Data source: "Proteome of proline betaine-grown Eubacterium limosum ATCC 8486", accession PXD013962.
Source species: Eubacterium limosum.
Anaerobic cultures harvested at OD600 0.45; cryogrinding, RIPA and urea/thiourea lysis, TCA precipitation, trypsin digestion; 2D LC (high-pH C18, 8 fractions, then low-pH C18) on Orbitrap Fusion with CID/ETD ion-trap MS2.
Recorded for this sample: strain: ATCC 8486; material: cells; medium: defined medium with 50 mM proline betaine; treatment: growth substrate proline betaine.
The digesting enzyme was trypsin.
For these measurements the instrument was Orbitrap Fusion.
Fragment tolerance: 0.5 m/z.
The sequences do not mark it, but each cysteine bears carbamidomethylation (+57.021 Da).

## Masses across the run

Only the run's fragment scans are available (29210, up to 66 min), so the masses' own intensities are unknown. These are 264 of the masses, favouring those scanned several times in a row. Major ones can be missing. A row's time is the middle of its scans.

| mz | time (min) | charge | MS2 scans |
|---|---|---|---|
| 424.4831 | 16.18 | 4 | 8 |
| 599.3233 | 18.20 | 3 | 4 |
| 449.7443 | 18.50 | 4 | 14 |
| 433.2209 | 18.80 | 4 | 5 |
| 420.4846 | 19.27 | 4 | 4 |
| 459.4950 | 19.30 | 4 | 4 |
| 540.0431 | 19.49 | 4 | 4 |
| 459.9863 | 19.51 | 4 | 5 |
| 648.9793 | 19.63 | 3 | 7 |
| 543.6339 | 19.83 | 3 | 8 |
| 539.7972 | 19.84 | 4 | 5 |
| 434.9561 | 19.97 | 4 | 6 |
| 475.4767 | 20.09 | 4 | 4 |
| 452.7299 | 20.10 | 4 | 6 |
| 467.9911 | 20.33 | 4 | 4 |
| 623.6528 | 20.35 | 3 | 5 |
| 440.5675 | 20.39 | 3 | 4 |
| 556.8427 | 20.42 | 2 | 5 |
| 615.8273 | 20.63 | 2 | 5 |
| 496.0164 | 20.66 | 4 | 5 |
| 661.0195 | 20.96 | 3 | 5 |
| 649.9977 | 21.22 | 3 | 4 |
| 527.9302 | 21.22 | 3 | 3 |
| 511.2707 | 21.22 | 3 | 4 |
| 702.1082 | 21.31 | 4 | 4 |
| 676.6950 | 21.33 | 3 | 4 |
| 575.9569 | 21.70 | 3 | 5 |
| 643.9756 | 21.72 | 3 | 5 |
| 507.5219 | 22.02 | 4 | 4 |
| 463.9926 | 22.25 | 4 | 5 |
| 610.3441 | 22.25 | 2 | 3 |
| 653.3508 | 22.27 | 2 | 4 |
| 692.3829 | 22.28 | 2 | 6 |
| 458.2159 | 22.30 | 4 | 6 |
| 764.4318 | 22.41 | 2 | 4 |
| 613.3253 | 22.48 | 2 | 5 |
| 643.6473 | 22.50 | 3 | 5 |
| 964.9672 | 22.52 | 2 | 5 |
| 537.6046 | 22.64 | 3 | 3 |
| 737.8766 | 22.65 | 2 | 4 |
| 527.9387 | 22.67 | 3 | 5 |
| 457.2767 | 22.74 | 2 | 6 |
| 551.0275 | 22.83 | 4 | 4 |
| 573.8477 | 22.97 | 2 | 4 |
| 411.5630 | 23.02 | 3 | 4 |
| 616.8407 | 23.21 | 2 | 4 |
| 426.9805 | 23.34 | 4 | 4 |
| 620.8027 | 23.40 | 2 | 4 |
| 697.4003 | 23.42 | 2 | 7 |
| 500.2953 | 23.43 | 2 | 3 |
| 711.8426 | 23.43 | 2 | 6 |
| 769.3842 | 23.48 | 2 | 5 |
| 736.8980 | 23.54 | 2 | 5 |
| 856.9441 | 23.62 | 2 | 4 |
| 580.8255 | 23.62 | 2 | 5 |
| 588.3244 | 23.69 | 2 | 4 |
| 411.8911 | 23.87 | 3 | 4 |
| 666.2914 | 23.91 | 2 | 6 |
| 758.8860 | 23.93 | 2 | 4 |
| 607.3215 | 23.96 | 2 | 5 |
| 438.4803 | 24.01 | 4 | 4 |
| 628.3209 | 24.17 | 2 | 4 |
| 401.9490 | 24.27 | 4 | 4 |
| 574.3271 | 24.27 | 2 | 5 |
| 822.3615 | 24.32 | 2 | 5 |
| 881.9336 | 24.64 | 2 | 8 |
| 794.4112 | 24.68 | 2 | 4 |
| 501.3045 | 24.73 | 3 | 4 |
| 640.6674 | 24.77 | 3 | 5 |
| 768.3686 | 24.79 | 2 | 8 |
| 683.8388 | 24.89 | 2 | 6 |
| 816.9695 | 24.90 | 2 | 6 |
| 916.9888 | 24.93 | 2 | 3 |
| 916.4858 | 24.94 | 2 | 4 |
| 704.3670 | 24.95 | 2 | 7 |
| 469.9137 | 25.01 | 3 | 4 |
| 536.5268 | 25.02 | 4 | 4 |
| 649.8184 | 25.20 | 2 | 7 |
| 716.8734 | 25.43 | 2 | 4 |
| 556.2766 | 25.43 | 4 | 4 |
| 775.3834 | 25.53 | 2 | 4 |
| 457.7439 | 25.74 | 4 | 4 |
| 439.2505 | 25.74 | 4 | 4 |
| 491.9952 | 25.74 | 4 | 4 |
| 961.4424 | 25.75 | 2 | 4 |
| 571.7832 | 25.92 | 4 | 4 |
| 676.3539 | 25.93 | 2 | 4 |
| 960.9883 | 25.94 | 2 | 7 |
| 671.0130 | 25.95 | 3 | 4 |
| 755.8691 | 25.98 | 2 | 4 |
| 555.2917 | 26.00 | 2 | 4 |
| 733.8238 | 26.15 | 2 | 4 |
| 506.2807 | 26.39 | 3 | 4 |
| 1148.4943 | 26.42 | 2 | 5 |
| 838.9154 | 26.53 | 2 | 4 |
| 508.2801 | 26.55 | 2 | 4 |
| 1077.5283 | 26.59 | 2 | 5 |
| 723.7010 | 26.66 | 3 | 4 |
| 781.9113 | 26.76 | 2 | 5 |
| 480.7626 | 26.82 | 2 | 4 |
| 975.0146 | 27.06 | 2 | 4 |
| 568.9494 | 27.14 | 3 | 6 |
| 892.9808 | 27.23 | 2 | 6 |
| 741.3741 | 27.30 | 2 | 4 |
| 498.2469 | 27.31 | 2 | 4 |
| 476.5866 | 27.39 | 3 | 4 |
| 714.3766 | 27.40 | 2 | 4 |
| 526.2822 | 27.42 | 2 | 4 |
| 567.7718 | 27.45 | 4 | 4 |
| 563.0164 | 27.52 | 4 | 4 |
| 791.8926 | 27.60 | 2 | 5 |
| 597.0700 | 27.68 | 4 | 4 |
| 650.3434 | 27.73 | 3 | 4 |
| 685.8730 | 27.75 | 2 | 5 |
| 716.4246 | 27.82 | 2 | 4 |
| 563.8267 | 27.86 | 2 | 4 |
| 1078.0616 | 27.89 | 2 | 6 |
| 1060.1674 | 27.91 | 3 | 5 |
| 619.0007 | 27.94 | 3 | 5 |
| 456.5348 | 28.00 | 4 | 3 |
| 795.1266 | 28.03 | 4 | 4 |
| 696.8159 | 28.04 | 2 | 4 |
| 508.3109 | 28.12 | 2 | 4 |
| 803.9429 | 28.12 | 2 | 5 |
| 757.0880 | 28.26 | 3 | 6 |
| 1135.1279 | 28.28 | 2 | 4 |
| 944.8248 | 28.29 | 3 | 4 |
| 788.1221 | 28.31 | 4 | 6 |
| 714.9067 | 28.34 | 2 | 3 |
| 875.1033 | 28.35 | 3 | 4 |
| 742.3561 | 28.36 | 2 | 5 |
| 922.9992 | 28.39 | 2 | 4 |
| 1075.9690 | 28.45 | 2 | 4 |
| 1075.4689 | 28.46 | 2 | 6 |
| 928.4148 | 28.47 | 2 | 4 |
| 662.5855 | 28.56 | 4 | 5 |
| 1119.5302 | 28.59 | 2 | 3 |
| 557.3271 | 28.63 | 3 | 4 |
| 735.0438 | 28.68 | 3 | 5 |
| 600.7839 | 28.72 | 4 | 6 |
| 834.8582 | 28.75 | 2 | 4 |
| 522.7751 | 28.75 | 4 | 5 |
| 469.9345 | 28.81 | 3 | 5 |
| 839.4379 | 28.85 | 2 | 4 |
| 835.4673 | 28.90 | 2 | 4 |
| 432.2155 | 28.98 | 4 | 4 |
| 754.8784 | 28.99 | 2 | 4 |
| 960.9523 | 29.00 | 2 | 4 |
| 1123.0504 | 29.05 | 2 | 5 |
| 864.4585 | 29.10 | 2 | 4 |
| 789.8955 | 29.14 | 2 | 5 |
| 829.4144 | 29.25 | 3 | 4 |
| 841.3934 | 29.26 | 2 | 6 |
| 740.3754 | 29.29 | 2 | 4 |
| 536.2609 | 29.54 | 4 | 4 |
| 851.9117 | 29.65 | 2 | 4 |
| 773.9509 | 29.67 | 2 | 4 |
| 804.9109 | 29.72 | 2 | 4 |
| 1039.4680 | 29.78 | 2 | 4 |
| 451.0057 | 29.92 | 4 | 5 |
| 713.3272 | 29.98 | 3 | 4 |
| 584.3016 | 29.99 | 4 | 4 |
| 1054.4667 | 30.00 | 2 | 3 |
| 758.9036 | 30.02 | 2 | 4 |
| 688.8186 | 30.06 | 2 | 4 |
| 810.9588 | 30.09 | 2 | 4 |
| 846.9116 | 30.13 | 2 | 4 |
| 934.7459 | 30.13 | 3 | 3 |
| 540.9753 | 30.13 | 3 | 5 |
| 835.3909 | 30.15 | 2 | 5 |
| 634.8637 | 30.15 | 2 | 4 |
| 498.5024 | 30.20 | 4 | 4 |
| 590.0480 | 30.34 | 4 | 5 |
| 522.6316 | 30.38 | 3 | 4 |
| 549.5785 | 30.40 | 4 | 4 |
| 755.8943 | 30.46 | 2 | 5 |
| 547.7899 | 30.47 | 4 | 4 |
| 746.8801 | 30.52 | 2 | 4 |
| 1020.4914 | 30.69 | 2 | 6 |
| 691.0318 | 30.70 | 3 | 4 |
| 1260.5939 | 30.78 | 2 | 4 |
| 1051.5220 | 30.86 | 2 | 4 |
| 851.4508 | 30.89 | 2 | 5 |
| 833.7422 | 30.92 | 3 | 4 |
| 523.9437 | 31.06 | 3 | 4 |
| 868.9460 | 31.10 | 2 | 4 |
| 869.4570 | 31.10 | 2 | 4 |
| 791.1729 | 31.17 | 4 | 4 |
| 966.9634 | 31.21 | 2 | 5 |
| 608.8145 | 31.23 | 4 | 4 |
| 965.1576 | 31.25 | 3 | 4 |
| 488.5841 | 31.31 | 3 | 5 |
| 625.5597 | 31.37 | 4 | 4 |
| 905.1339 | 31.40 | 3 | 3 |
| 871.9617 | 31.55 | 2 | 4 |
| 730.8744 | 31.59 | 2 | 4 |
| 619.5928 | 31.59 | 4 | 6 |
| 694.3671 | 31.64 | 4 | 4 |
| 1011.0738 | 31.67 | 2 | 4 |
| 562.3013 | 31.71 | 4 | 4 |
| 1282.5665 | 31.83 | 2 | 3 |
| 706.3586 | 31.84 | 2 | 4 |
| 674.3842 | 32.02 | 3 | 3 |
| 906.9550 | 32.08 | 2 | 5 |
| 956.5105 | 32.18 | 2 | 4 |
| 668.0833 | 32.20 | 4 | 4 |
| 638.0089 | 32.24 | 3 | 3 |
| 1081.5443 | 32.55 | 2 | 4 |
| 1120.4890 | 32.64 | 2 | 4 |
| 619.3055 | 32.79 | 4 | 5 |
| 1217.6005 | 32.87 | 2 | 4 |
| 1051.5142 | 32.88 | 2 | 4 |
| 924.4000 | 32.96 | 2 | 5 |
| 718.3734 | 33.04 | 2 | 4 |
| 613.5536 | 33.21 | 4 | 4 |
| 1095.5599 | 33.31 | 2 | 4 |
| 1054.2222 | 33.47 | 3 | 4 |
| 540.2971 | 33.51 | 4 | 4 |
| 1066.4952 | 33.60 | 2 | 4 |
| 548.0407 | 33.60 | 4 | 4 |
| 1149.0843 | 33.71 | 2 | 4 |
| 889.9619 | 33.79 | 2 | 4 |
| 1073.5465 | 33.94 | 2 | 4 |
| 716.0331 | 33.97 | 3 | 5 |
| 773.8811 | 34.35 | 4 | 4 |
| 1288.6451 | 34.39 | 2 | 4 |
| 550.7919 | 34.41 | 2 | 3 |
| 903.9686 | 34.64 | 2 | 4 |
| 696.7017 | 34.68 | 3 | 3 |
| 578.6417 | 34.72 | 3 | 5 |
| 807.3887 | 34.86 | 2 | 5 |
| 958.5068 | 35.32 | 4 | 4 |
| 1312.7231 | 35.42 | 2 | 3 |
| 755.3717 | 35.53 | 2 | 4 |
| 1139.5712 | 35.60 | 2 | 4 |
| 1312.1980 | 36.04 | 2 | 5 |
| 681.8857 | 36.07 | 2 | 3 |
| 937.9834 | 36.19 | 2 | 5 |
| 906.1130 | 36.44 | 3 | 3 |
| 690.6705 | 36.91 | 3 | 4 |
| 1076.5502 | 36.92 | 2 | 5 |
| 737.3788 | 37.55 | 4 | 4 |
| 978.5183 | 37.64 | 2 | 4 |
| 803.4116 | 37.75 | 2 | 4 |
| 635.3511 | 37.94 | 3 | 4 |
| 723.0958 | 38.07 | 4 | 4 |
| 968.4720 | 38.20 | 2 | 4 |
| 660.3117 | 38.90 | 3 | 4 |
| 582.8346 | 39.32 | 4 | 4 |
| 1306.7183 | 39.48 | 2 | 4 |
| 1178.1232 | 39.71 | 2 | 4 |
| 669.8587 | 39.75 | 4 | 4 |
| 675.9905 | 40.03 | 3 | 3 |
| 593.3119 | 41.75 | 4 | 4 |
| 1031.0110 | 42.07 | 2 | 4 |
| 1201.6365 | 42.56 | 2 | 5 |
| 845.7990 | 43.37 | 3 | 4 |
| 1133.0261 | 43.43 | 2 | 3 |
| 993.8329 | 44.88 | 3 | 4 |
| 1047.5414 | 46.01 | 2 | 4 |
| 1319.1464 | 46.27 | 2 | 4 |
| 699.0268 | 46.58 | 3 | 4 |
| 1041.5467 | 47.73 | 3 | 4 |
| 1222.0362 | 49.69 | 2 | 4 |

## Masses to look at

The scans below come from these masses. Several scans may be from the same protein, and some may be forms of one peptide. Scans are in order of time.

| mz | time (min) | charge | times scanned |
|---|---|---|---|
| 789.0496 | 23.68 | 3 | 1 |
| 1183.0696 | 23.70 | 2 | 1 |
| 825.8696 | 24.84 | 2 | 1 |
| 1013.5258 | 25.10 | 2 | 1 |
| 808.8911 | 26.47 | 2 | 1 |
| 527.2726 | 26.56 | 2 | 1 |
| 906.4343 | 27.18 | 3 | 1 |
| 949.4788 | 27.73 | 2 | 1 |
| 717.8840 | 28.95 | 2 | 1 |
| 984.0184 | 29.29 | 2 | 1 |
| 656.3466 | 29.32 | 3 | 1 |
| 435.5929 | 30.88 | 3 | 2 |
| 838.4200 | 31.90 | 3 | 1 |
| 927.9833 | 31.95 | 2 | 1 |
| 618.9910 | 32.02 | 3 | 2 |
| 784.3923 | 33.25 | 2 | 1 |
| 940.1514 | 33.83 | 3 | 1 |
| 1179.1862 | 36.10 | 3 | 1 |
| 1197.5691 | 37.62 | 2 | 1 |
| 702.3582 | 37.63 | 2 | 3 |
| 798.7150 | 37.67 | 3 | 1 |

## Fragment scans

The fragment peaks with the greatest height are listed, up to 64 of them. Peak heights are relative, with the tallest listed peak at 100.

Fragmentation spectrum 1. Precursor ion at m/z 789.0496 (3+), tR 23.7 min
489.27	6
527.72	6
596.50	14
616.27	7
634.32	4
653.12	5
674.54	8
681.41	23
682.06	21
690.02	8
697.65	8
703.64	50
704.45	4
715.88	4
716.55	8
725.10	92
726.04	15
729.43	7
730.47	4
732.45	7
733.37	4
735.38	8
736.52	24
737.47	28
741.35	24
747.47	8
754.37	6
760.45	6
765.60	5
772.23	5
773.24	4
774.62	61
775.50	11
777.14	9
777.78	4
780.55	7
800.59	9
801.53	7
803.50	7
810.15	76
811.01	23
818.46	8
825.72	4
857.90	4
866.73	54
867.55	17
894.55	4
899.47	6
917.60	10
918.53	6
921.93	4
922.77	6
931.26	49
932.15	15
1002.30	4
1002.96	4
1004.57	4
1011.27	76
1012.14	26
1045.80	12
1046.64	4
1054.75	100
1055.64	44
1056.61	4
Ion assignments: y7 (803.50), y11²⁺ (596.50), y13²⁺ +GL (681.41), y14²⁺ +S (725.10), y15²⁺ +V (774.62), y16²⁺ +A (810.15), y17²⁺ +L (866.73), y18²⁺ +E (931.26), y19²⁺ +C (1011.27), y20³⁺ +S (703.64), y21³⁺ +L (741.35), b6 (634.32), b7 +L (747.47), b8 +A (818.46), b10 +VS (1004.57), b6-H2O (616.27), b9-H2O (899.47), y6 or y14-NH3²⁺ (716.55), y20²⁺ or y10 (1054.75)
Best candidate: SGLSCELAVSGLHGGHSGQEINR
Reliability: 99%
Also possible: none close
Source protein: Cytosol non-specific dipeptidase (B2M23_13870, A0AAC9QVV1)

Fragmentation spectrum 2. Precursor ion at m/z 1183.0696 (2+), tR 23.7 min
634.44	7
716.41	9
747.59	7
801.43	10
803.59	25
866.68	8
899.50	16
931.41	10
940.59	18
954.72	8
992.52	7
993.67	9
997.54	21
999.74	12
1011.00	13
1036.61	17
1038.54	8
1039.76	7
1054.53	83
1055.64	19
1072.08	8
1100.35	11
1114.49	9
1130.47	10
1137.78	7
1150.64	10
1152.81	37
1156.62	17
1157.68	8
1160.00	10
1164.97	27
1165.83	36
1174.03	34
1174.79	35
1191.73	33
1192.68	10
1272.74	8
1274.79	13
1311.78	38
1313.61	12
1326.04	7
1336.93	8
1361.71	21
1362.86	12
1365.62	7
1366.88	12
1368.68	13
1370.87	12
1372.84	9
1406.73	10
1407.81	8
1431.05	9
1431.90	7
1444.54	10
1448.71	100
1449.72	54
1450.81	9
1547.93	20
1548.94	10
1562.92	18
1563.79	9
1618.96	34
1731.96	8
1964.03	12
The same neutral mass as scan 1, at another charge and at about the same time. The peaks in common include scan 1's b6, b7, y7, y17²⁺ and y18²⁺.
Ion assignments: y6 (716.41), y7 +S (803.59), y8 +H (940.59), y9 +G (997.54), y10 +G (1054.53), y11 +H (1191.73), y13 +GL (1361.71), y14 +S (1448.71), y15 +V (1547.93), y16 +A (1618.96), y17 +L (1731.96), y17²⁺ (866.68), y18²⁺ +E (931.41), b6 (634.44), b7 +L (747.59), b13 (1311.78), b14 +G (1368.68), b16 +GH (1562.92), b20 (1964.03), y10-H2O (1036.61), b9-H2O (899.50), b12-H2O (1156.62), prec-H2O²⁺ (1174.03), y10 isotope (1055.64), b12-H2O isotope (1157.68), y11 isotope (1192.68), y13 isotope (1362.86), y14 isotope (1449.72), y15 isotope (1548.94), b16 isotope (1563.79)
Best candidate: SGLSCELAVSGLHGGHSGQEINR
Reliability: 99%
Also possible: none close
Source protein: Cytosol non-specific dipeptidase (B2M23_13870, A0AAC9QVV1)

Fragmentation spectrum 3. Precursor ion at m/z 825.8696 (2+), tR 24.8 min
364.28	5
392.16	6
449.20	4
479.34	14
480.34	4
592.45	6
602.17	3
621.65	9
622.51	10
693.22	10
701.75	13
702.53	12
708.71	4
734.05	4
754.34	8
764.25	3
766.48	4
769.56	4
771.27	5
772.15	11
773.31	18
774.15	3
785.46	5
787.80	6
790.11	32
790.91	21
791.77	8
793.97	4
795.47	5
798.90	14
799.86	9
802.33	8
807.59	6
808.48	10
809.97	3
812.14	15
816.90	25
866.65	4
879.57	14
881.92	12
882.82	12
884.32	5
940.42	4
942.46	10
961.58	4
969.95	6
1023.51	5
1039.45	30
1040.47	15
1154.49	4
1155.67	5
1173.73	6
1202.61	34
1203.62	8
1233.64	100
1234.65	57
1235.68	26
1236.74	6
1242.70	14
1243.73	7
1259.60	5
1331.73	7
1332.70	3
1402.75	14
Ion assignments: y4 (392.16), y5 +S (479.34), y6 +L (592.45), y9 +GET (879.57), y10 +C (1039.45), y11 +Y (1202.61), y12 +E (1331.73), y13 +A (1402.75), y13²⁺ (701.75), b4 (449.20), b6 +YC (772.15), b11 (1259.60), b6-H2O (754.34), b8-H2O (940.42), b10-H2O (1154.49), y7 or y13-H2O²⁺ (693.22), prec-H2O²⁺ (816.90), y5 isotope (480.34), y10 isotope (1040.47), y11 isotope (1203.62), y12 isotope (1332.70)
Best candidate: TFAEYCGETLSSSAK
Reliability: 99%
Also possible: none close
Source protein: ATP-binding protein (B2M23_15395, A0AAC9W4E6)

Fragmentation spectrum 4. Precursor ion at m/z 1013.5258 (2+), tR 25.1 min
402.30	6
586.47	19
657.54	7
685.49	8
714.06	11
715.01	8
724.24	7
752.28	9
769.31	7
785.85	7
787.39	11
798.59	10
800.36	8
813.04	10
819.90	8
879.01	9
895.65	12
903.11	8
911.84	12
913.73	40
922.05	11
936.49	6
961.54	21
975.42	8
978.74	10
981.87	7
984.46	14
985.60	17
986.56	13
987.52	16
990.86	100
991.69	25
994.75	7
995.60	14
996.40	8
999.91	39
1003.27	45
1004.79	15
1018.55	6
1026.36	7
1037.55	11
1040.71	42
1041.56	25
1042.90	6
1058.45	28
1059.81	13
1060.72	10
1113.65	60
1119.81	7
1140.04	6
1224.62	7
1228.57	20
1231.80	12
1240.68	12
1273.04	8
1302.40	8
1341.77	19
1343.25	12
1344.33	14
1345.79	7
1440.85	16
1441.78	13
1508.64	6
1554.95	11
Ion assignments: y7 (787.39), y10 +PND (1113.65), y11 +D (1228.57), y12 +I (1341.77), y13 +V (1440.85), b6 (586.47), b7 +V (685.49), b8 +I (798.59), b9 +D (913.73), b9-H2O (895.65), a7 (657.54), prec-H2O²⁺ (1004.79), y13 isotope (1441.78)
Best candidate: KATATIVIDPNDEPAVTDR
Reliability: 90%
Also possible: none close
Source protein: Cytosol non-specific dipeptidase (B2M23_13870, A0AAC9QVV1)

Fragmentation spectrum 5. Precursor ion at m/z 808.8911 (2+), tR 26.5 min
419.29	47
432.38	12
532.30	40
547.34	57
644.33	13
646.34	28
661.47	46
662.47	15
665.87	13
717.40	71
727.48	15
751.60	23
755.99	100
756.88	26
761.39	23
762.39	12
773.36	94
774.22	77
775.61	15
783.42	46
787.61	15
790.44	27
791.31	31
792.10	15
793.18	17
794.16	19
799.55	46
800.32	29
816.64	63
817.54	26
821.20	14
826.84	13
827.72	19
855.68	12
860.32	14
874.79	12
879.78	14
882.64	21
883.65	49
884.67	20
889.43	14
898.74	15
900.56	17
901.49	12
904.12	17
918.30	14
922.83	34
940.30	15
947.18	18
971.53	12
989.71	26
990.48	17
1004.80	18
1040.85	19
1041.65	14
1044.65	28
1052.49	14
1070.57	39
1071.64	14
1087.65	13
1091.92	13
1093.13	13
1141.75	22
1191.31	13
Ion assignments: y3 +EQR (432.38), y4 +D (547.34), y5 +V (646.34), y6 +A (717.40), y7 +V (816.64), y9 +DI (1044.65), b8 (900.56), b9 +A (971.53), b10 +V (1070.57), b7-H2O (783.42), b10-H2O (1052.49), y7 isotope (817.54), b8 isotope (901.49), b10 isotope (1071.64)
Best candidate: NEETVDIVAVDEQR
Reliability: 99%
Also possible: none close
Source protein: ATP-binding protein (B2M23_15395, A0AAC9W4E6)

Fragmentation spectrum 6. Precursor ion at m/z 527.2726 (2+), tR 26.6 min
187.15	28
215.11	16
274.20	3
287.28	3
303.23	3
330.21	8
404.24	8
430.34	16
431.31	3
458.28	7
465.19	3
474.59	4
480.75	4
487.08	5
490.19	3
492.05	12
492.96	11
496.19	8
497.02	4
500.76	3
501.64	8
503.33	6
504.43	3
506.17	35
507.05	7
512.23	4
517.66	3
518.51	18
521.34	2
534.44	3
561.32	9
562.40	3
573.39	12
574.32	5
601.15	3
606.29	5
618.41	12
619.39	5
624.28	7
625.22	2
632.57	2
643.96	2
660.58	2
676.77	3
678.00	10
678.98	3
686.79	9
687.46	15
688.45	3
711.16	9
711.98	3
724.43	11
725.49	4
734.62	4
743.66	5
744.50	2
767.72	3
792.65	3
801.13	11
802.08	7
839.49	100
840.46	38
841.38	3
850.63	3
Ion assignments: y2 +VR (274.20), y4 +GV (430.34), y5 +M (561.32), y6 +Y (724.43), y7 +D (839.49), b2 +TI (215.11), b3 +D (330.21), b5 +YM (624.28), b5-H2O (606.29), a2 (187.15), prec-H2O²⁺ (518.51), y4 isotope (431.31), y5 isotope (562.40), b5 isotope (625.22), y6 isotope (725.49), y7 isotope (840.46)
Best candidate: TIDYMGVVR
Reliability: 99%
Also possible: none close
Source protein: ATP-binding protein (B2M23_15395, A0AAC9W4E6)

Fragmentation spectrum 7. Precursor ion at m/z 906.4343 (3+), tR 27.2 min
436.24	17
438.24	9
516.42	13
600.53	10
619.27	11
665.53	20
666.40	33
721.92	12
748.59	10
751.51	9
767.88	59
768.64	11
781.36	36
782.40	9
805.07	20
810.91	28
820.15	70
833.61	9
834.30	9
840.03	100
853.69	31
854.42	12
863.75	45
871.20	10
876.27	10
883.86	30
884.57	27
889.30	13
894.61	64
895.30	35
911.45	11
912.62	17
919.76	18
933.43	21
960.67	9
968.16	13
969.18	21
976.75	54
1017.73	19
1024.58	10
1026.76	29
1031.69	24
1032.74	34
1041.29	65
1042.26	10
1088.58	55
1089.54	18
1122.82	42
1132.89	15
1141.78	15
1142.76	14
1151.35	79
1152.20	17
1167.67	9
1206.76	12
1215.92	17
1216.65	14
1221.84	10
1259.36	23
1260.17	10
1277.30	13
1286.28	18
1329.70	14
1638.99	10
Ion assignments: y3 +CEK (436.24), y5 +MV (666.40), y6 +D (781.36), y7 +L (894.61), y8 +H (1031.69), y8²⁺ (516.42), y9 +G (1088.58), y10 +Q (1216.65), y11 +L (1329.70), y11²⁺ (665.53), y12²⁺ +I (721.92), y14 +PV (1638.99), y14²⁺ (820.15), y15²⁺ +K (883.86), y16²⁺ +A (919.76), y17²⁺ +N (976.75), y18²⁺ +E (1041.29), y19²⁺ +Y (1122.82), y20²⁺ +G (1151.35), y20³⁺ (767.88), y21²⁺ +E (1215.92), y22²⁺ +S (1259.36), y22³⁺ (840.03), y23³⁺ +A (863.75), b14²⁺ (751.51), b17²⁺ +QGH (912.62), b18²⁺ +L (969.18), b19²⁺ +D (1026.76), b21²⁺ +MV (1141.78), b22²⁺ +C (1221.84), y21-H2O²⁺ (1206.76), b6-H2O (619.27), b9-H2O (933.43), b19-H2O²⁺ (1017.73), b21-H2O²⁺ (1132.89), b23-H2O²⁺ (1277.30), y21³⁺ or y14-H2O²⁺ (810.91), y6 isotope (782.40), y9 isotope (1089.54)
Best candidate: EASEGYENAKPVILQGHLDMVCEK
Reliability: 99%
Also possible: none close
Source protein: Cytosol non-specific dipeptidase (B2M23_13870, A0AAC9QVV1)

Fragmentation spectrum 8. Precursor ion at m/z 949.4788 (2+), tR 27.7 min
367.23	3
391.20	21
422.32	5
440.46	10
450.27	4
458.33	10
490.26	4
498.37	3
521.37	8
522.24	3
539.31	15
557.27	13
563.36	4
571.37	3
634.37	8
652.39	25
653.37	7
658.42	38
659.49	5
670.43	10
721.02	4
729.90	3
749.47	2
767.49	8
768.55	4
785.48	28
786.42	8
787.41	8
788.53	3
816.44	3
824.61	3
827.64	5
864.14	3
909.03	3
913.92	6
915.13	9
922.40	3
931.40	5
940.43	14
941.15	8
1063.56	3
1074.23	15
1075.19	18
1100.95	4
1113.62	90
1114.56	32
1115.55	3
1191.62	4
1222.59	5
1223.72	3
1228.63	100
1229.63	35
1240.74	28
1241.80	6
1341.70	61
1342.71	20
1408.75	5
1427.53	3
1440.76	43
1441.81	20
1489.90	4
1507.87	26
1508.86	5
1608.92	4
Against scan 4, this peptide measures about 128.09 Da lighter. Shared peaks include that scan's y7, y10, y11, y12 and y13. Moved by the same mass: scan 4's b6 to 458.33 (b5 here), b8 to 670.43 (b7 here), b9 to 785.48 (b8 here).
Ion assignments: y3 +TDR (391.20), y4 +V (490.26), y6 +PA (658.42), y7 +E (787.41), y10 +PND (1113.62), y11 +D (1228.63), y12 +I (1341.70), y13 +V (1440.76), y13²⁺ (721.02), y17²⁺ (913.92), b5 (458.33), b7 +VI (670.43), b8 +D (785.48), b12 (1240.74), b14 +PA (1408.75), b15 +V (1507.87), b16 +T (1608.92), b5-H2O (440.46), b6-H2O (539.31), b7-H2O (652.39), b8-H2O (767.49), b12-H2O (1222.59), b15-H2O (1489.90), b6 or y10²⁺ (557.27), prec-H2O²⁺ (940.43), b7-H2O isotope (653.37), y6 isotope (659.49), b8-H2O isotope (768.55), b8 isotope (786.42), y7 isotope (788.53), y10 isotope (1114.56), y11 isotope (1229.63), b12 isotope (1241.80), y12 isotope (1342.71), y13 isotope (1441.81), b15 isotope (1508.86)
Best candidate: ATATIVIDPNDEPAVTDR
Reliability: 99%
Also possible: none close
Source protein: Cytosol non-specific dipeptidase (B2M23_13870, A0AAC9QVV1)

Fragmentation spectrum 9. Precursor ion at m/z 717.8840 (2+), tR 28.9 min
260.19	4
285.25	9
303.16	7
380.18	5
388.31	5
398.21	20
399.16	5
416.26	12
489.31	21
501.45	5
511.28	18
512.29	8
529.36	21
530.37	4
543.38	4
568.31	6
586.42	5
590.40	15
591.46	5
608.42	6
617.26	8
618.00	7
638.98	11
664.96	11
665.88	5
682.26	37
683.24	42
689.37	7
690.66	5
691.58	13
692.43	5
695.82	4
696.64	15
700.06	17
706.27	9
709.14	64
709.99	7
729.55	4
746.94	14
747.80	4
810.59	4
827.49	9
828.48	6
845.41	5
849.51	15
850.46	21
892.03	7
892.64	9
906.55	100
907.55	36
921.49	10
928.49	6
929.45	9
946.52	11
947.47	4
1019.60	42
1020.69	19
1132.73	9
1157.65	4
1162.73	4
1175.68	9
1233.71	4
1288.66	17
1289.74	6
Ion assignments: y2 +LK (260.19), y4 +TQ (489.31), y5 +T (590.40), y6 +V (689.37), y7 +C (849.51), y8 +G (906.55), y9 +I (1019.60), y10 +L (1132.73), y11 +T (1233.71), b3 +SNT (303.16), b4 +L (416.26), b5 +I (529.36), b6 +G (586.42), b8 +CV (845.41), b9 +T (946.52), b11 +TQ (1175.68), b12 +L (1288.66), y11-H2O²⁺ (608.42), b3-H2O (285.25), b4-H2O (398.21), b5-H2O (511.28), b6-H2O (568.31), b8-H2O (827.49), b9-H2O (928.49), b9-NH3 (929.45), b11-H2O (1157.65), prec-H2O²⁺ (709.14), b5 isotope (530.37), y5 isotope (591.46), y8 isotope (907.55), b9 isotope (947.47), y9 isotope (1020.69), b12 isotope (1289.74)
Best candidate: SNTLIGCVTTQLK
Reliability: 99%
Also possible: none close
Source protein: ATP-binding protein (B2M23_15395, A0AAC9W4E6)

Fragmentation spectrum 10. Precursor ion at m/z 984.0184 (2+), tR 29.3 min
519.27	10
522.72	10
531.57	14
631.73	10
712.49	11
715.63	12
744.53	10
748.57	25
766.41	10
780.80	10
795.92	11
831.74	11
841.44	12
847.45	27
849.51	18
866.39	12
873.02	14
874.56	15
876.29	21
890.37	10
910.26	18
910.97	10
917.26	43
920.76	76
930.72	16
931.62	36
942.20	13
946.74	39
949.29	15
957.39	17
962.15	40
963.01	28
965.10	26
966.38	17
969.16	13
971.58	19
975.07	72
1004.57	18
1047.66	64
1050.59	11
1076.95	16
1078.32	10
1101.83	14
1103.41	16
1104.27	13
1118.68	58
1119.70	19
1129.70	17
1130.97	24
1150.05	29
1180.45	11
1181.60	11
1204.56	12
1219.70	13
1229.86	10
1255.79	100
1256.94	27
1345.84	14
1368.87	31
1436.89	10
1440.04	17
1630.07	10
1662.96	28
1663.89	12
Ion assignments: y5 (531.57), y7 +CG (748.57), y10 +GLE (1047.66), y11 +A (1118.68), y12 +H (1255.79), y13 +I (1368.87), b7 (712.49), b8 +H (849.51), b9 +A (920.76), b12 +GLE (1219.70), b14 +CG (1436.89), b16 +LI (1662.96), prec-H2O²⁺ (975.07), y11 isotope (1119.70), y12 isotope (1256.94), b16 isotope (1663.89)
Best candidate: TPTVEAIHAGLECGLISAK
Reliability: 99%
Also possible: none close
Source protein: Cytosol non-specific dipeptidase (B2M23_13870, A0AAC9QVV1)

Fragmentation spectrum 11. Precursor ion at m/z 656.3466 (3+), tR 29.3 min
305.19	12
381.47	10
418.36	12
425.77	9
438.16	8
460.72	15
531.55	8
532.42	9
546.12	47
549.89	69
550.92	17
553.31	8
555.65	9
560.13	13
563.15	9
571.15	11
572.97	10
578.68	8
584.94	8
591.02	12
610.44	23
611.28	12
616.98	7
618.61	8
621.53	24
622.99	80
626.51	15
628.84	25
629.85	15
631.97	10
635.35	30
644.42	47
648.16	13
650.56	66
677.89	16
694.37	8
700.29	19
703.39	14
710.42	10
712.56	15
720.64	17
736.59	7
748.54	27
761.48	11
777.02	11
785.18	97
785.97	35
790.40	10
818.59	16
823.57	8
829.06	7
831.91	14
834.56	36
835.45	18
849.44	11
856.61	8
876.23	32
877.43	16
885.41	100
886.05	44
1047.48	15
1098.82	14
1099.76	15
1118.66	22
Same neutral mass as scan 10, in a different charge state and at about the same time. Recurring here: scan 10's b7, b8, y5, y7, y10 and y11.
Ion assignments: y3 +SAK (305.19), y4 +I (418.36), y5 +L (531.55), y7 +CG (748.54), y10 +GLE (1047.48), y11 +A (1118.66), y11²⁺ (560.13), y14²⁺ +AIH (720.64), y15²⁺ +E (785.18), y16²⁺ +V (834.56), y17²⁺ +T (885.41), y18³⁺ +P (622.99), b7 (712.56), b8 +H (849.44), b11²⁺ +AGL (546.12), b12²⁺ +E (610.44), b16²⁺ (831.91), b7-H2O (694.37), prec-H2O³⁺ (650.56)
Best candidate: TPTVEAIHAGLECGLISAK
Reliability: 99%
Also possible: none close
Source protein: Cytosol non-specific dipeptidase (B2M23_13870, A0AAC9QVV1)

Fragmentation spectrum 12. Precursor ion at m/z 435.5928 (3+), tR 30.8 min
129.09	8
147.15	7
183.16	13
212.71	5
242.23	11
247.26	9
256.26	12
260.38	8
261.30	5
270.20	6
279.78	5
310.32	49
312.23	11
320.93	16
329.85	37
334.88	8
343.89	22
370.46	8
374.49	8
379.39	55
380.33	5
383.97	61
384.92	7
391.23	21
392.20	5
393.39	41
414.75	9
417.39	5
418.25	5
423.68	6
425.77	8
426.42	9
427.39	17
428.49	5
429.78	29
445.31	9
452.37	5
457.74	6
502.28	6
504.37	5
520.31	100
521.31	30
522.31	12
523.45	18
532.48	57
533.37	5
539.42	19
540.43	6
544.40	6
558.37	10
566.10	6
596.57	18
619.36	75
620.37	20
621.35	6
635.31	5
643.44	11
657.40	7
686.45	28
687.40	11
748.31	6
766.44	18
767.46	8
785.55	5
Ion assignments: y1 +K (147.15), y3 +MI (391.23), y4 +E (520.31), y5 +V (619.36), y5²⁺ (310.32), y6 +F (766.44), y6²⁺ (383.97), y7²⁺ +S (427.39), y9²⁺ +PI (532.48), y10²⁺ +K (596.57), b2 +LK (242.23), b4 +PI (452.37), b5 +S (539.42), b5²⁺ (270.20), b6 +F (686.45), b6²⁺ (343.89), b7 +V (785.55), b7²⁺ (393.39), b8²⁺ +E (457.74), y1-H2O (129.09), y4-H2O (502.28), b9²⁺ or y9-H2O²⁺ (523.45), prec-H2O³⁺ (429.78), y3 isotope (392.20), y4 isotope (521.31), b5 isotope (540.43), y5 isotope (620.37), b6 isotope (687.40)
Best candidate: LKPISFVEMIK
Reliability: 99%
Also possible: none close
Source protein: ATP-binding protein (B2M23_15395, A0AAC9W4E6)

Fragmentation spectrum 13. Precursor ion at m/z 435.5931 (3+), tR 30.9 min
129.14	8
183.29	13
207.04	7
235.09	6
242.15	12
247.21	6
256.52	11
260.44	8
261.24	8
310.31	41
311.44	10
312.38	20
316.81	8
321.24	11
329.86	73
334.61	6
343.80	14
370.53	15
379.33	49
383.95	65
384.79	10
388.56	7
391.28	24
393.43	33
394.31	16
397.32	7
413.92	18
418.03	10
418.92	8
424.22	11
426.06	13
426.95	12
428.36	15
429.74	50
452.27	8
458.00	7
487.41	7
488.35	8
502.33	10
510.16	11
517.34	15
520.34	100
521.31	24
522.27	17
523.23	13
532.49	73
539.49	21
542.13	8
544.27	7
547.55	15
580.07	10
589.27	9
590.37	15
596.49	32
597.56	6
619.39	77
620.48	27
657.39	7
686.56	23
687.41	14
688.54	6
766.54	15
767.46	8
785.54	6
Same precursor as scan 12 and at about the same time. Shared peaks include that scan's y3, y4, y5, y5²⁺, y6, y6²⁺, y9²⁺ and y10²⁺.
Ion assignments: y3 +MIK (391.28), y4 +E (520.34), y5 +V (619.39), y5²⁺ (310.31), y6 +F (766.54), y6²⁺ (383.95), y9²⁺ +PIS (532.49), y10²⁺ +K (596.49), b5 (539.49), b6 +F (686.56), b6²⁺ (343.80), b7 +V (785.54), b7²⁺ (393.43), b8²⁺ +E (458.00), b10²⁺ +MI (580.07), y1-H2O (129.14), y4-H2O (502.33), prec-H2O³⁺ (429.74), y4 isotope (521.31), y5 isotope (620.48), y6 isotope (767.46)
Best candidate: LKPISFVEMIK
Reliability: 99%
Also possible: none close
Source protein: ATP-binding protein (B2M23_15395, A0AAC9W4E6)

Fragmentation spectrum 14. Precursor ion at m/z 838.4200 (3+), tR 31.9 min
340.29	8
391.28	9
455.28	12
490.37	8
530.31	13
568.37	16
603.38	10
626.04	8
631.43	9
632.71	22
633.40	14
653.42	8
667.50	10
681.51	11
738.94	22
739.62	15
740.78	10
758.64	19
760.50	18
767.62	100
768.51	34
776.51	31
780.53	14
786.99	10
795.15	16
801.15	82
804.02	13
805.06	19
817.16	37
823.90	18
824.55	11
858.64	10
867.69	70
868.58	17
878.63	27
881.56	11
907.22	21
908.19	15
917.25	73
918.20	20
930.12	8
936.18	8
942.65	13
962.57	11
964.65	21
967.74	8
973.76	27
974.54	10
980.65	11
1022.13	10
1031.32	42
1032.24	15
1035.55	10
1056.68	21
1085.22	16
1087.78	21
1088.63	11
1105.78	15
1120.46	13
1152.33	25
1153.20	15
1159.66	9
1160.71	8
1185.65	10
Ion assignments: y4 (530.31), y5 +T (631.43), y7 +IH (881.56), y12²⁺ (738.94), y13²⁺ +G (767.62), y14²⁺ +I (823.90), y16²⁺ +VS (917.25), y17²⁺ +I (973.76), y18²⁺ +D (1031.32), y19²⁺ +L (1087.78), y20²⁺ +E (1152.33), y21³⁺ +P (801.15), b3 +LPE (340.29), b5 +LD (568.37), b6 +I (681.51), b7 +V (780.53), b9 +SI (980.65), b15²⁺ (817.16), b20²⁺ (1105.78), b9-H2O (962.57), a6 (653.42), y15²⁺ or b8 (867.69)
Best candidate: LPELDIVSIGPDMHDIHTPEER
Reliability: 99%
Also possible: none close
Source protein: Cytosol non-specific dipeptidase (B2M23_13870, A0AAC9QVV1)

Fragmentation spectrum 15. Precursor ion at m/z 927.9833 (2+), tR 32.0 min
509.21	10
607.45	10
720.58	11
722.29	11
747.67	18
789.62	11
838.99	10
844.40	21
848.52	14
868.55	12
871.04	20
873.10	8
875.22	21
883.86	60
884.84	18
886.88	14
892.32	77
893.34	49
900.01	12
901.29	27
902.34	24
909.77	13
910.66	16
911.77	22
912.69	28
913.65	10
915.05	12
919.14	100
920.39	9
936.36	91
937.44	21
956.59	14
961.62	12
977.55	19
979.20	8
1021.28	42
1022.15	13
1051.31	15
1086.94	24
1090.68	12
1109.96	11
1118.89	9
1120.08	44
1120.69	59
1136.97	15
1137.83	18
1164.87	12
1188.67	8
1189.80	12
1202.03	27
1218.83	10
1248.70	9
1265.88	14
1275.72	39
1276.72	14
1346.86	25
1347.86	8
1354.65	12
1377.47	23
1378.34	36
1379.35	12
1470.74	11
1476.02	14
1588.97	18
Ion assignments: y5 (607.45), y6 +I (720.58), y7 +Q (848.52), y8 +L (961.62), y9 +E (1090.68), y10 +Q (1218.83), y11 +G (1275.72), y12 +A (1346.86), y13 +E (1476.02), y14 +L (1588.97), b4 (509.21), b11 (1248.70), prec-H2O²⁺ (919.14), y11 isotope (1276.72), y12 isotope (1347.86)
Best candidate: EHLEAGQELQIFEAIK
Reliability: 99%
Also possible: none close
Source protein: ATP-binding protein (B2M23_15395, A0AAC9W4E6)

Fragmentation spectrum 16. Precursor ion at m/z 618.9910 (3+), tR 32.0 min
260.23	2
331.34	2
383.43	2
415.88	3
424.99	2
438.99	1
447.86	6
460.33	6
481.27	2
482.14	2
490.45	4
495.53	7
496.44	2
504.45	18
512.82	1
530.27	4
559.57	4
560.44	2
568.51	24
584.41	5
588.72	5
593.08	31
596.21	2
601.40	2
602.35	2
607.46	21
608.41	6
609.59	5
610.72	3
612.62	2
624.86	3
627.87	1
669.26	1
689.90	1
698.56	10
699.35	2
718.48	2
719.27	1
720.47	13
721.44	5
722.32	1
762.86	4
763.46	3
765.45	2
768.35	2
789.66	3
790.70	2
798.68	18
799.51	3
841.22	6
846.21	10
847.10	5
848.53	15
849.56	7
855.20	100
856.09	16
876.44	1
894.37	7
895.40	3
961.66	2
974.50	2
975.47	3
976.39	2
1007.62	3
Same neutral mass as scan 15, in a different charge state and at about the same time. Recurring here: that scan's y5, y6, y7 and y8.
Ion assignments: y2 +IK (260.23), y3 +A (331.34), y4 +E (460.33), y5 +F (607.46), y6 +I (720.47), y7 +Q (848.53), y8 +L (961.66), b7 (765.45), b8 +E (894.37), b8²⁺ (447.86), b9 +L (1007.62), b9²⁺ (504.45), b10²⁺ +Q (568.51), b11²⁺ +I (624.86), b12²⁺ +F (698.56), b13²⁺ +E (762.86), b14²⁺ +A (798.68), b15²⁺ +I (855.20), b15-H2O²⁺ (846.21), y5 isotope (608.41), y6 isotope (721.44), y7 isotope (849.56), b8 isotope (895.40)
Best candidate: EHLEAGQELQIFEAIK
Reliability: 99%
Also possible: none close
Source protein: ATP-binding protein (B2M23_15395, A0AAC9W4E6)

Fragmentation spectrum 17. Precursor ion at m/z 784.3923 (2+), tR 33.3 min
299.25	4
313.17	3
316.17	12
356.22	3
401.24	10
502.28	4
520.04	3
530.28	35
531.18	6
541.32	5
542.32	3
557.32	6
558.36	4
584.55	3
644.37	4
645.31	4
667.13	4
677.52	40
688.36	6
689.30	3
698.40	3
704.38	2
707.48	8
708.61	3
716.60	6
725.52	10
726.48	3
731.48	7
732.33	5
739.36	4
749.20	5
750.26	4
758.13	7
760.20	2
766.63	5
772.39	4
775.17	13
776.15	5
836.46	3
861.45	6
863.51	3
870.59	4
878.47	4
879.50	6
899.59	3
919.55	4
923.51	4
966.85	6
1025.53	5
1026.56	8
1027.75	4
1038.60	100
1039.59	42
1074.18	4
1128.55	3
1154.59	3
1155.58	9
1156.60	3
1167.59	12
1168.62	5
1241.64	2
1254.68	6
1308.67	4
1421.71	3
Ion assignments: y6 (707.48), y7 +Y (870.59), y9 +PA (1038.60), y10 +E (1167.59), y11²⁺ +W (677.52), b3 +DVW (401.24), b4 +E (530.28), b6 +PA (698.40), b7 +Y (861.45), b11 (1308.67), b12 +L (1421.71), y8-H2O (923.51), a4 (502.28), prec-H2O²⁺ (775.17), b4 isotope (531.18), y6 isotope (708.61), y9 isotope (1039.59), y10 isotope (1168.62)
Best candidate: DVWEPAYYNAVLK
Reliability: 99%
Also possible: none close
Source protein: ATP-binding protein (B2M23_15395, A0AAC9W4E6)

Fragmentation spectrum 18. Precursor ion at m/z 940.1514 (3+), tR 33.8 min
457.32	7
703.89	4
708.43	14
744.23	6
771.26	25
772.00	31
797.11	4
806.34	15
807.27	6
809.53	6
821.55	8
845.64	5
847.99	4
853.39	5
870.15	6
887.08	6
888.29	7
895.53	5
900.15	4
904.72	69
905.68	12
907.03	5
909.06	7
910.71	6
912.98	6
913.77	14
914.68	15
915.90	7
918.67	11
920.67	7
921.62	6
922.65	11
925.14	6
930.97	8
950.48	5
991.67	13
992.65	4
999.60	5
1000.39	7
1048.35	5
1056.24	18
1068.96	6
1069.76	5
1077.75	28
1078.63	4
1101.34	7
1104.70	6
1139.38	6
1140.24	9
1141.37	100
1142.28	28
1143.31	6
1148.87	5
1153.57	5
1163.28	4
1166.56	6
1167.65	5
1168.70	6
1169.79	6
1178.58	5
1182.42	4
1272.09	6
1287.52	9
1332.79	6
Ion assignments: y6 (708.43), y7 +L (821.55), y8 +V (920.67), y9 +A (991.67), y10 +L (1104.70), y12 +NN (1332.79), y20²⁺ (1077.75), y21²⁺ +K (1141.37), b16²⁺ (914.68), b18²⁺ +AV (999.60), b19²⁺ +L (1056.24), b23²⁺ (1287.52), b21-H2O³⁺ (772.00), y9 isotope (992.65)
Best candidate: YLEMKPGAVSHCLNNLAVLGYLEAR
Reliability: 80%
Also possible: YLEMKPGAVNHCLSNLAVLGYLEAR [15%]
Another sequence also explains some of the peaks.
Source protein: ATP-binding protein (B2M23_15395, A0AAC9W4E6), if the peptide is right

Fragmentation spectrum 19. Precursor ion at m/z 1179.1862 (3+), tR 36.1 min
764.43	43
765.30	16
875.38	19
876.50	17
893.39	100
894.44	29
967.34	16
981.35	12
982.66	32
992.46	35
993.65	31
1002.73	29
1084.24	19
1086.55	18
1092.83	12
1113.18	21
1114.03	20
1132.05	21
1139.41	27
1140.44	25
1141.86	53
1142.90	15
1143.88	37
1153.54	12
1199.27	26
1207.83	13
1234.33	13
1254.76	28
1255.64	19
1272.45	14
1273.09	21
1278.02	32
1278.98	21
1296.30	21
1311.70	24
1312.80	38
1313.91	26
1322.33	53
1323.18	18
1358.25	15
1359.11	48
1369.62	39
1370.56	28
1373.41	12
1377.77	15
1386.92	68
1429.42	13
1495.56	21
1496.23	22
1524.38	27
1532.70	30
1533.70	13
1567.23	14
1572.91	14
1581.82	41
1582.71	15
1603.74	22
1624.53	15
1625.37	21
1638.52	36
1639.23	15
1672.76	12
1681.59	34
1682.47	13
Ion assignments: y6 (764.43), y7 +E (893.39), y8 +V (992.46), y11 +DDF (1369.62), y12 +Y (1532.70), y13 +A (1603.74), y18²⁺ (1113.18), y20²⁺ +NK (1234.33), y21²⁺ +S (1278.02), y22²⁺ +Y (1359.11), y24²⁺ +CL (1495.56), y26²⁺ +GD (1581.82), y27²⁺ +L (1638.52), y27³⁺ (1092.83), b11 (1311.70), b16²⁺ (967.34), b17²⁺ +A (1002.73), b18²⁺ +Y (1084.24), b20²⁺ +DD (1199.27), b22²⁺ +FV (1322.33), b23²⁺ +E (1386.92), b26²⁺ +NCS (1567.23), b28²⁺ +DI (1681.59), y7-H2O (875.38), b23-H2O²⁺ (1377.77), b8 or y16²⁺ (982.66), b19²⁺ or y28³⁺ (1141.86), y6 isotope (765.30), y7 isotope (894.44), y11 isotope (1370.56), y12 isotope (1533.70)
Best candidate: IFLGDCLYSNKPYTMEAYDDFVENCSDIR
Reliability: 99%
Also possible: none close
Source protein: ATP-binding protein (B2M23_15395, A0AAC9W4E6)

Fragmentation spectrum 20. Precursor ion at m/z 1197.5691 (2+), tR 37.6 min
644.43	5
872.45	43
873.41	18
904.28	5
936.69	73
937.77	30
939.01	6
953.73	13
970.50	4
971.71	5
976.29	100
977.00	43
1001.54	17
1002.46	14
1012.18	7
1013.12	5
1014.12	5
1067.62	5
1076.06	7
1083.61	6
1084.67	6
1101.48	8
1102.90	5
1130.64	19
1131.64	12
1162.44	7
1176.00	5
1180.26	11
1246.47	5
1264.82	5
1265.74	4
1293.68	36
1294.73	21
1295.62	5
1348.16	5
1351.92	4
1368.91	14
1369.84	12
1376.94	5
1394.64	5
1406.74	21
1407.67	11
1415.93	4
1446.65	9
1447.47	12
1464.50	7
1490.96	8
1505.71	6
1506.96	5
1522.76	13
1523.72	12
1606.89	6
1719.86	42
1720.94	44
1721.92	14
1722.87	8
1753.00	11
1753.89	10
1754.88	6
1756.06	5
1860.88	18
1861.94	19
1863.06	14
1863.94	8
Ion assignments: y5 (644.43), y7 +PM (872.45), y8 +E (1001.54), y9 +E (1130.64), y10 +Y (1293.68), y11 +L (1406.74), y13 +SL (1606.89), y14 +N (1720.94), y16²⁺ +GQ (953.73), b10 (1101.48), b13 +YEE (1522.76), b9-H2O (970.50), b10-H2O (1083.61), b13-NH3 (1505.71), y7 isotope (873.41), y9 isotope (1131.64), y10 isotope (1294.73), y11 isotope (1407.67), b13 isotope (1523.72), y14 isotope (1721.92)
Best candidate: EDMLGQNSLLYEEPMNLIER
Reliability: 90%
Also possible: none close
Source protein: ATP-binding protein (B2M23_15395, A0AAC9W4E6)

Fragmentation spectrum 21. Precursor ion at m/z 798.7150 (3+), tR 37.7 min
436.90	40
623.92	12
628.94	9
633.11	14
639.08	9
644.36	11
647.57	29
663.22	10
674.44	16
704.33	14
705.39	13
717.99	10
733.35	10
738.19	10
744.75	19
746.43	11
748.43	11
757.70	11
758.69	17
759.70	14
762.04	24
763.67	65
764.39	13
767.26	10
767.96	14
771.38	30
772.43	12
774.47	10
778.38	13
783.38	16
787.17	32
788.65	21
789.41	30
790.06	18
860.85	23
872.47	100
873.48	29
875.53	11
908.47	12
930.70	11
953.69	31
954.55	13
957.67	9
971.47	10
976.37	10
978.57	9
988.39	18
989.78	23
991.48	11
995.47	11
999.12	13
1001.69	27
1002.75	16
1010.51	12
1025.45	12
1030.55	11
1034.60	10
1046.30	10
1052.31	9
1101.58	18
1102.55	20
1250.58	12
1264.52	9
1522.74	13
Same neutral mass as scan 20, in a different charge state and at about the same time. Shared peaks include scan 20's b10, b13, y5, y7, y8 and y16²⁺.
Ion assignments: y5 (644.36), y7 +PM (872.47), y7²⁺ (436.90), y8 +E (1001.69), y10²⁺ +YE (647.57), y11²⁺ +L (704.33), y16²⁺ (953.69), y17²⁺ +L (1010.51), b6 (674.44), b8 +NS (875.53), b9 +L (988.39), b10 +L (1101.58), b11 +Y (1264.52), b11²⁺ (633.11), b13 +EE (1522.74), b13²⁺ (762.04), b17²⁺ (989.78), b18²⁺ +I (1046.30), b7-NH3 (771.38), b9-NH3 (971.47), b11-H2O²⁺ (623.92), b7-NH3 isotope (772.43), y7 isotope (873.48), y8 isotope (1002.75)
Best candidate: EDMLGQNSLLYEEPMNLIER
Reliability: 99%
Also possible: none close
Source protein: ATP-binding protein (B2M23_15395, A0AAC9W4E6)

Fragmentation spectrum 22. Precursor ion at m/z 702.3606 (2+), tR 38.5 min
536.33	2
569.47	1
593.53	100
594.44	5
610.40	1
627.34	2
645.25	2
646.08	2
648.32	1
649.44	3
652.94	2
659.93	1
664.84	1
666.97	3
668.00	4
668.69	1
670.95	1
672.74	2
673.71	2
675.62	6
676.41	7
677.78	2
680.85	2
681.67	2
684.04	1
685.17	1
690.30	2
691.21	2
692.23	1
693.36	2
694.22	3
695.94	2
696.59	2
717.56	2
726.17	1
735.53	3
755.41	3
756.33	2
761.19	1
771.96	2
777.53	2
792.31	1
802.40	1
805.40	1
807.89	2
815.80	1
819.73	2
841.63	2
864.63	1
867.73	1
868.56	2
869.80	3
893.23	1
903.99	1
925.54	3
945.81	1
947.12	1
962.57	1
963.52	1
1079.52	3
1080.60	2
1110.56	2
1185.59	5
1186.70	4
Ion assignments: y5 (755.41), y9 (1185.59), y9²⁺ (593.53), y10²⁺ +F (666.97), b6 (649.44), prec-H2O²⁺ (693.36), y9 isotope (1186.70)
Best candidate: AFPGYIQFWFK
Reliability: 99%
Also possible: none close
Source protein: ATP-binding protein (B2M23_15395, A0AAC9W4E6)

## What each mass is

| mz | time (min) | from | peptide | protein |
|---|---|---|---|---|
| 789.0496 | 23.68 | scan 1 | SGLSCELAVSGLHGGHSGQEINR | Cytosol non-specific dipeptidase (A0AAC9QVV1) |
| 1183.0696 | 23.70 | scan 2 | SGLSCELAVSGLHGGHSGQEINR | Cytosol non-specific dipeptidase (A0AAC9QVV1) |
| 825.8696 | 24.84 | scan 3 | TFAEYCGETLSSSAK | ATP-binding protein (A0AAC9W4E6) |
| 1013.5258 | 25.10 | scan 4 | KATATIVIDPNDEPAVTDR | Cytosol non-specific dipeptidase (A0AAC9QVV1) |
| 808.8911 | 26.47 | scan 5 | NEETVDIVAVDEQR | ATP-binding protein (A0AAC9W4E6) |
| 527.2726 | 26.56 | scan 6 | TIDYMGVVR | ATP-binding protein (A0AAC9W4E6) |
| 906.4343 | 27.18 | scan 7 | EASEGYENAKPVILQGHLDMVCEK | Cytosol non-specific dipeptidase (A0AAC9QVV1) |
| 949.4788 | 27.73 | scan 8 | ATATIVIDPNDEPAVTDR | Cytosol non-specific dipeptidase (A0AAC9QVV1) |
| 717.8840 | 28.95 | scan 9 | SNTLIGCVTTQLK | ATP-binding protein (A0AAC9W4E6) |
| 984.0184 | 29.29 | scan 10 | TPTVEAIHAGLECGLISAK | Cytosol non-specific dipeptidase (A0AAC9QVV1) |
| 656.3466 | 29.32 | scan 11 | TPTVEAIHAGLECGLISAK | Cytosol non-specific dipeptidase (A0AAC9QVV1) |
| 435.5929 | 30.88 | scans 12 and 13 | LKPISFVEMIK | ATP-binding protein (A0AAC9W4E6) |
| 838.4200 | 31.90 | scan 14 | LPELDIVSIGPDMHDIHTPEER | Cytosol non-specific dipeptidase (A0AAC9QVV1) |
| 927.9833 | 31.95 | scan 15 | EHLEAGQELQIFEAIK | ATP-binding protein (A0AAC9W4E6) |
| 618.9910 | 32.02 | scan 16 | EHLEAGQELQIFEAIK | ATP-binding protein (A0AAC9W4E6) |
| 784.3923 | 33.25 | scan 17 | DVWEPAYYNAVLK | ATP-binding protein (A0AAC9W4E6) |
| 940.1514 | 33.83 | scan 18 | YLEMKPGAVSHCLNNLAVLGYLEAR (uncertain) | ATP-binding protein (A0AAC9W4E6), if the peptide is right |
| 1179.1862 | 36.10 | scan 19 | IFLGDCLYSNKPYTMEAYDDFVENCSDIR | ATP-binding protein (A0AAC9W4E6) |
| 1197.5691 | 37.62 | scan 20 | EDMLGQNSLLYEEPMNLIER | ATP-binding protein (A0AAC9W4E6) |
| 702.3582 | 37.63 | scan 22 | AFPGYIQFWFK | ATP-binding protein (A0AAC9W4E6) |
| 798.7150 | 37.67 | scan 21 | EDMLGQNSLLYEEPMNLIER | ATP-binding protein (A0AAC9W4E6) |

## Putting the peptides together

- Scans 1, 2, 4, 7, 8, 10, 11 and 14: 6 peptides of Cytosol non-specific dipeptidase (B2M23_13870, A0AAC9QVV1). These scans cover residues 61-84, 200-222, 261-279 and 423-463 of its 484 residues.
- Scans 3, 5, 6, 9, 12, 13, 15, 16, 17, 19, 20, 21 and 22: 10 peptides of ATP-binding protein (B2M23_15395, A0AAC9W4E6). These scans cover residues 68-82, 155-178, 211-252, 327-342, 344-354, 384-397 and 400-428 of its 474 residues. Scan 18 may belong here too.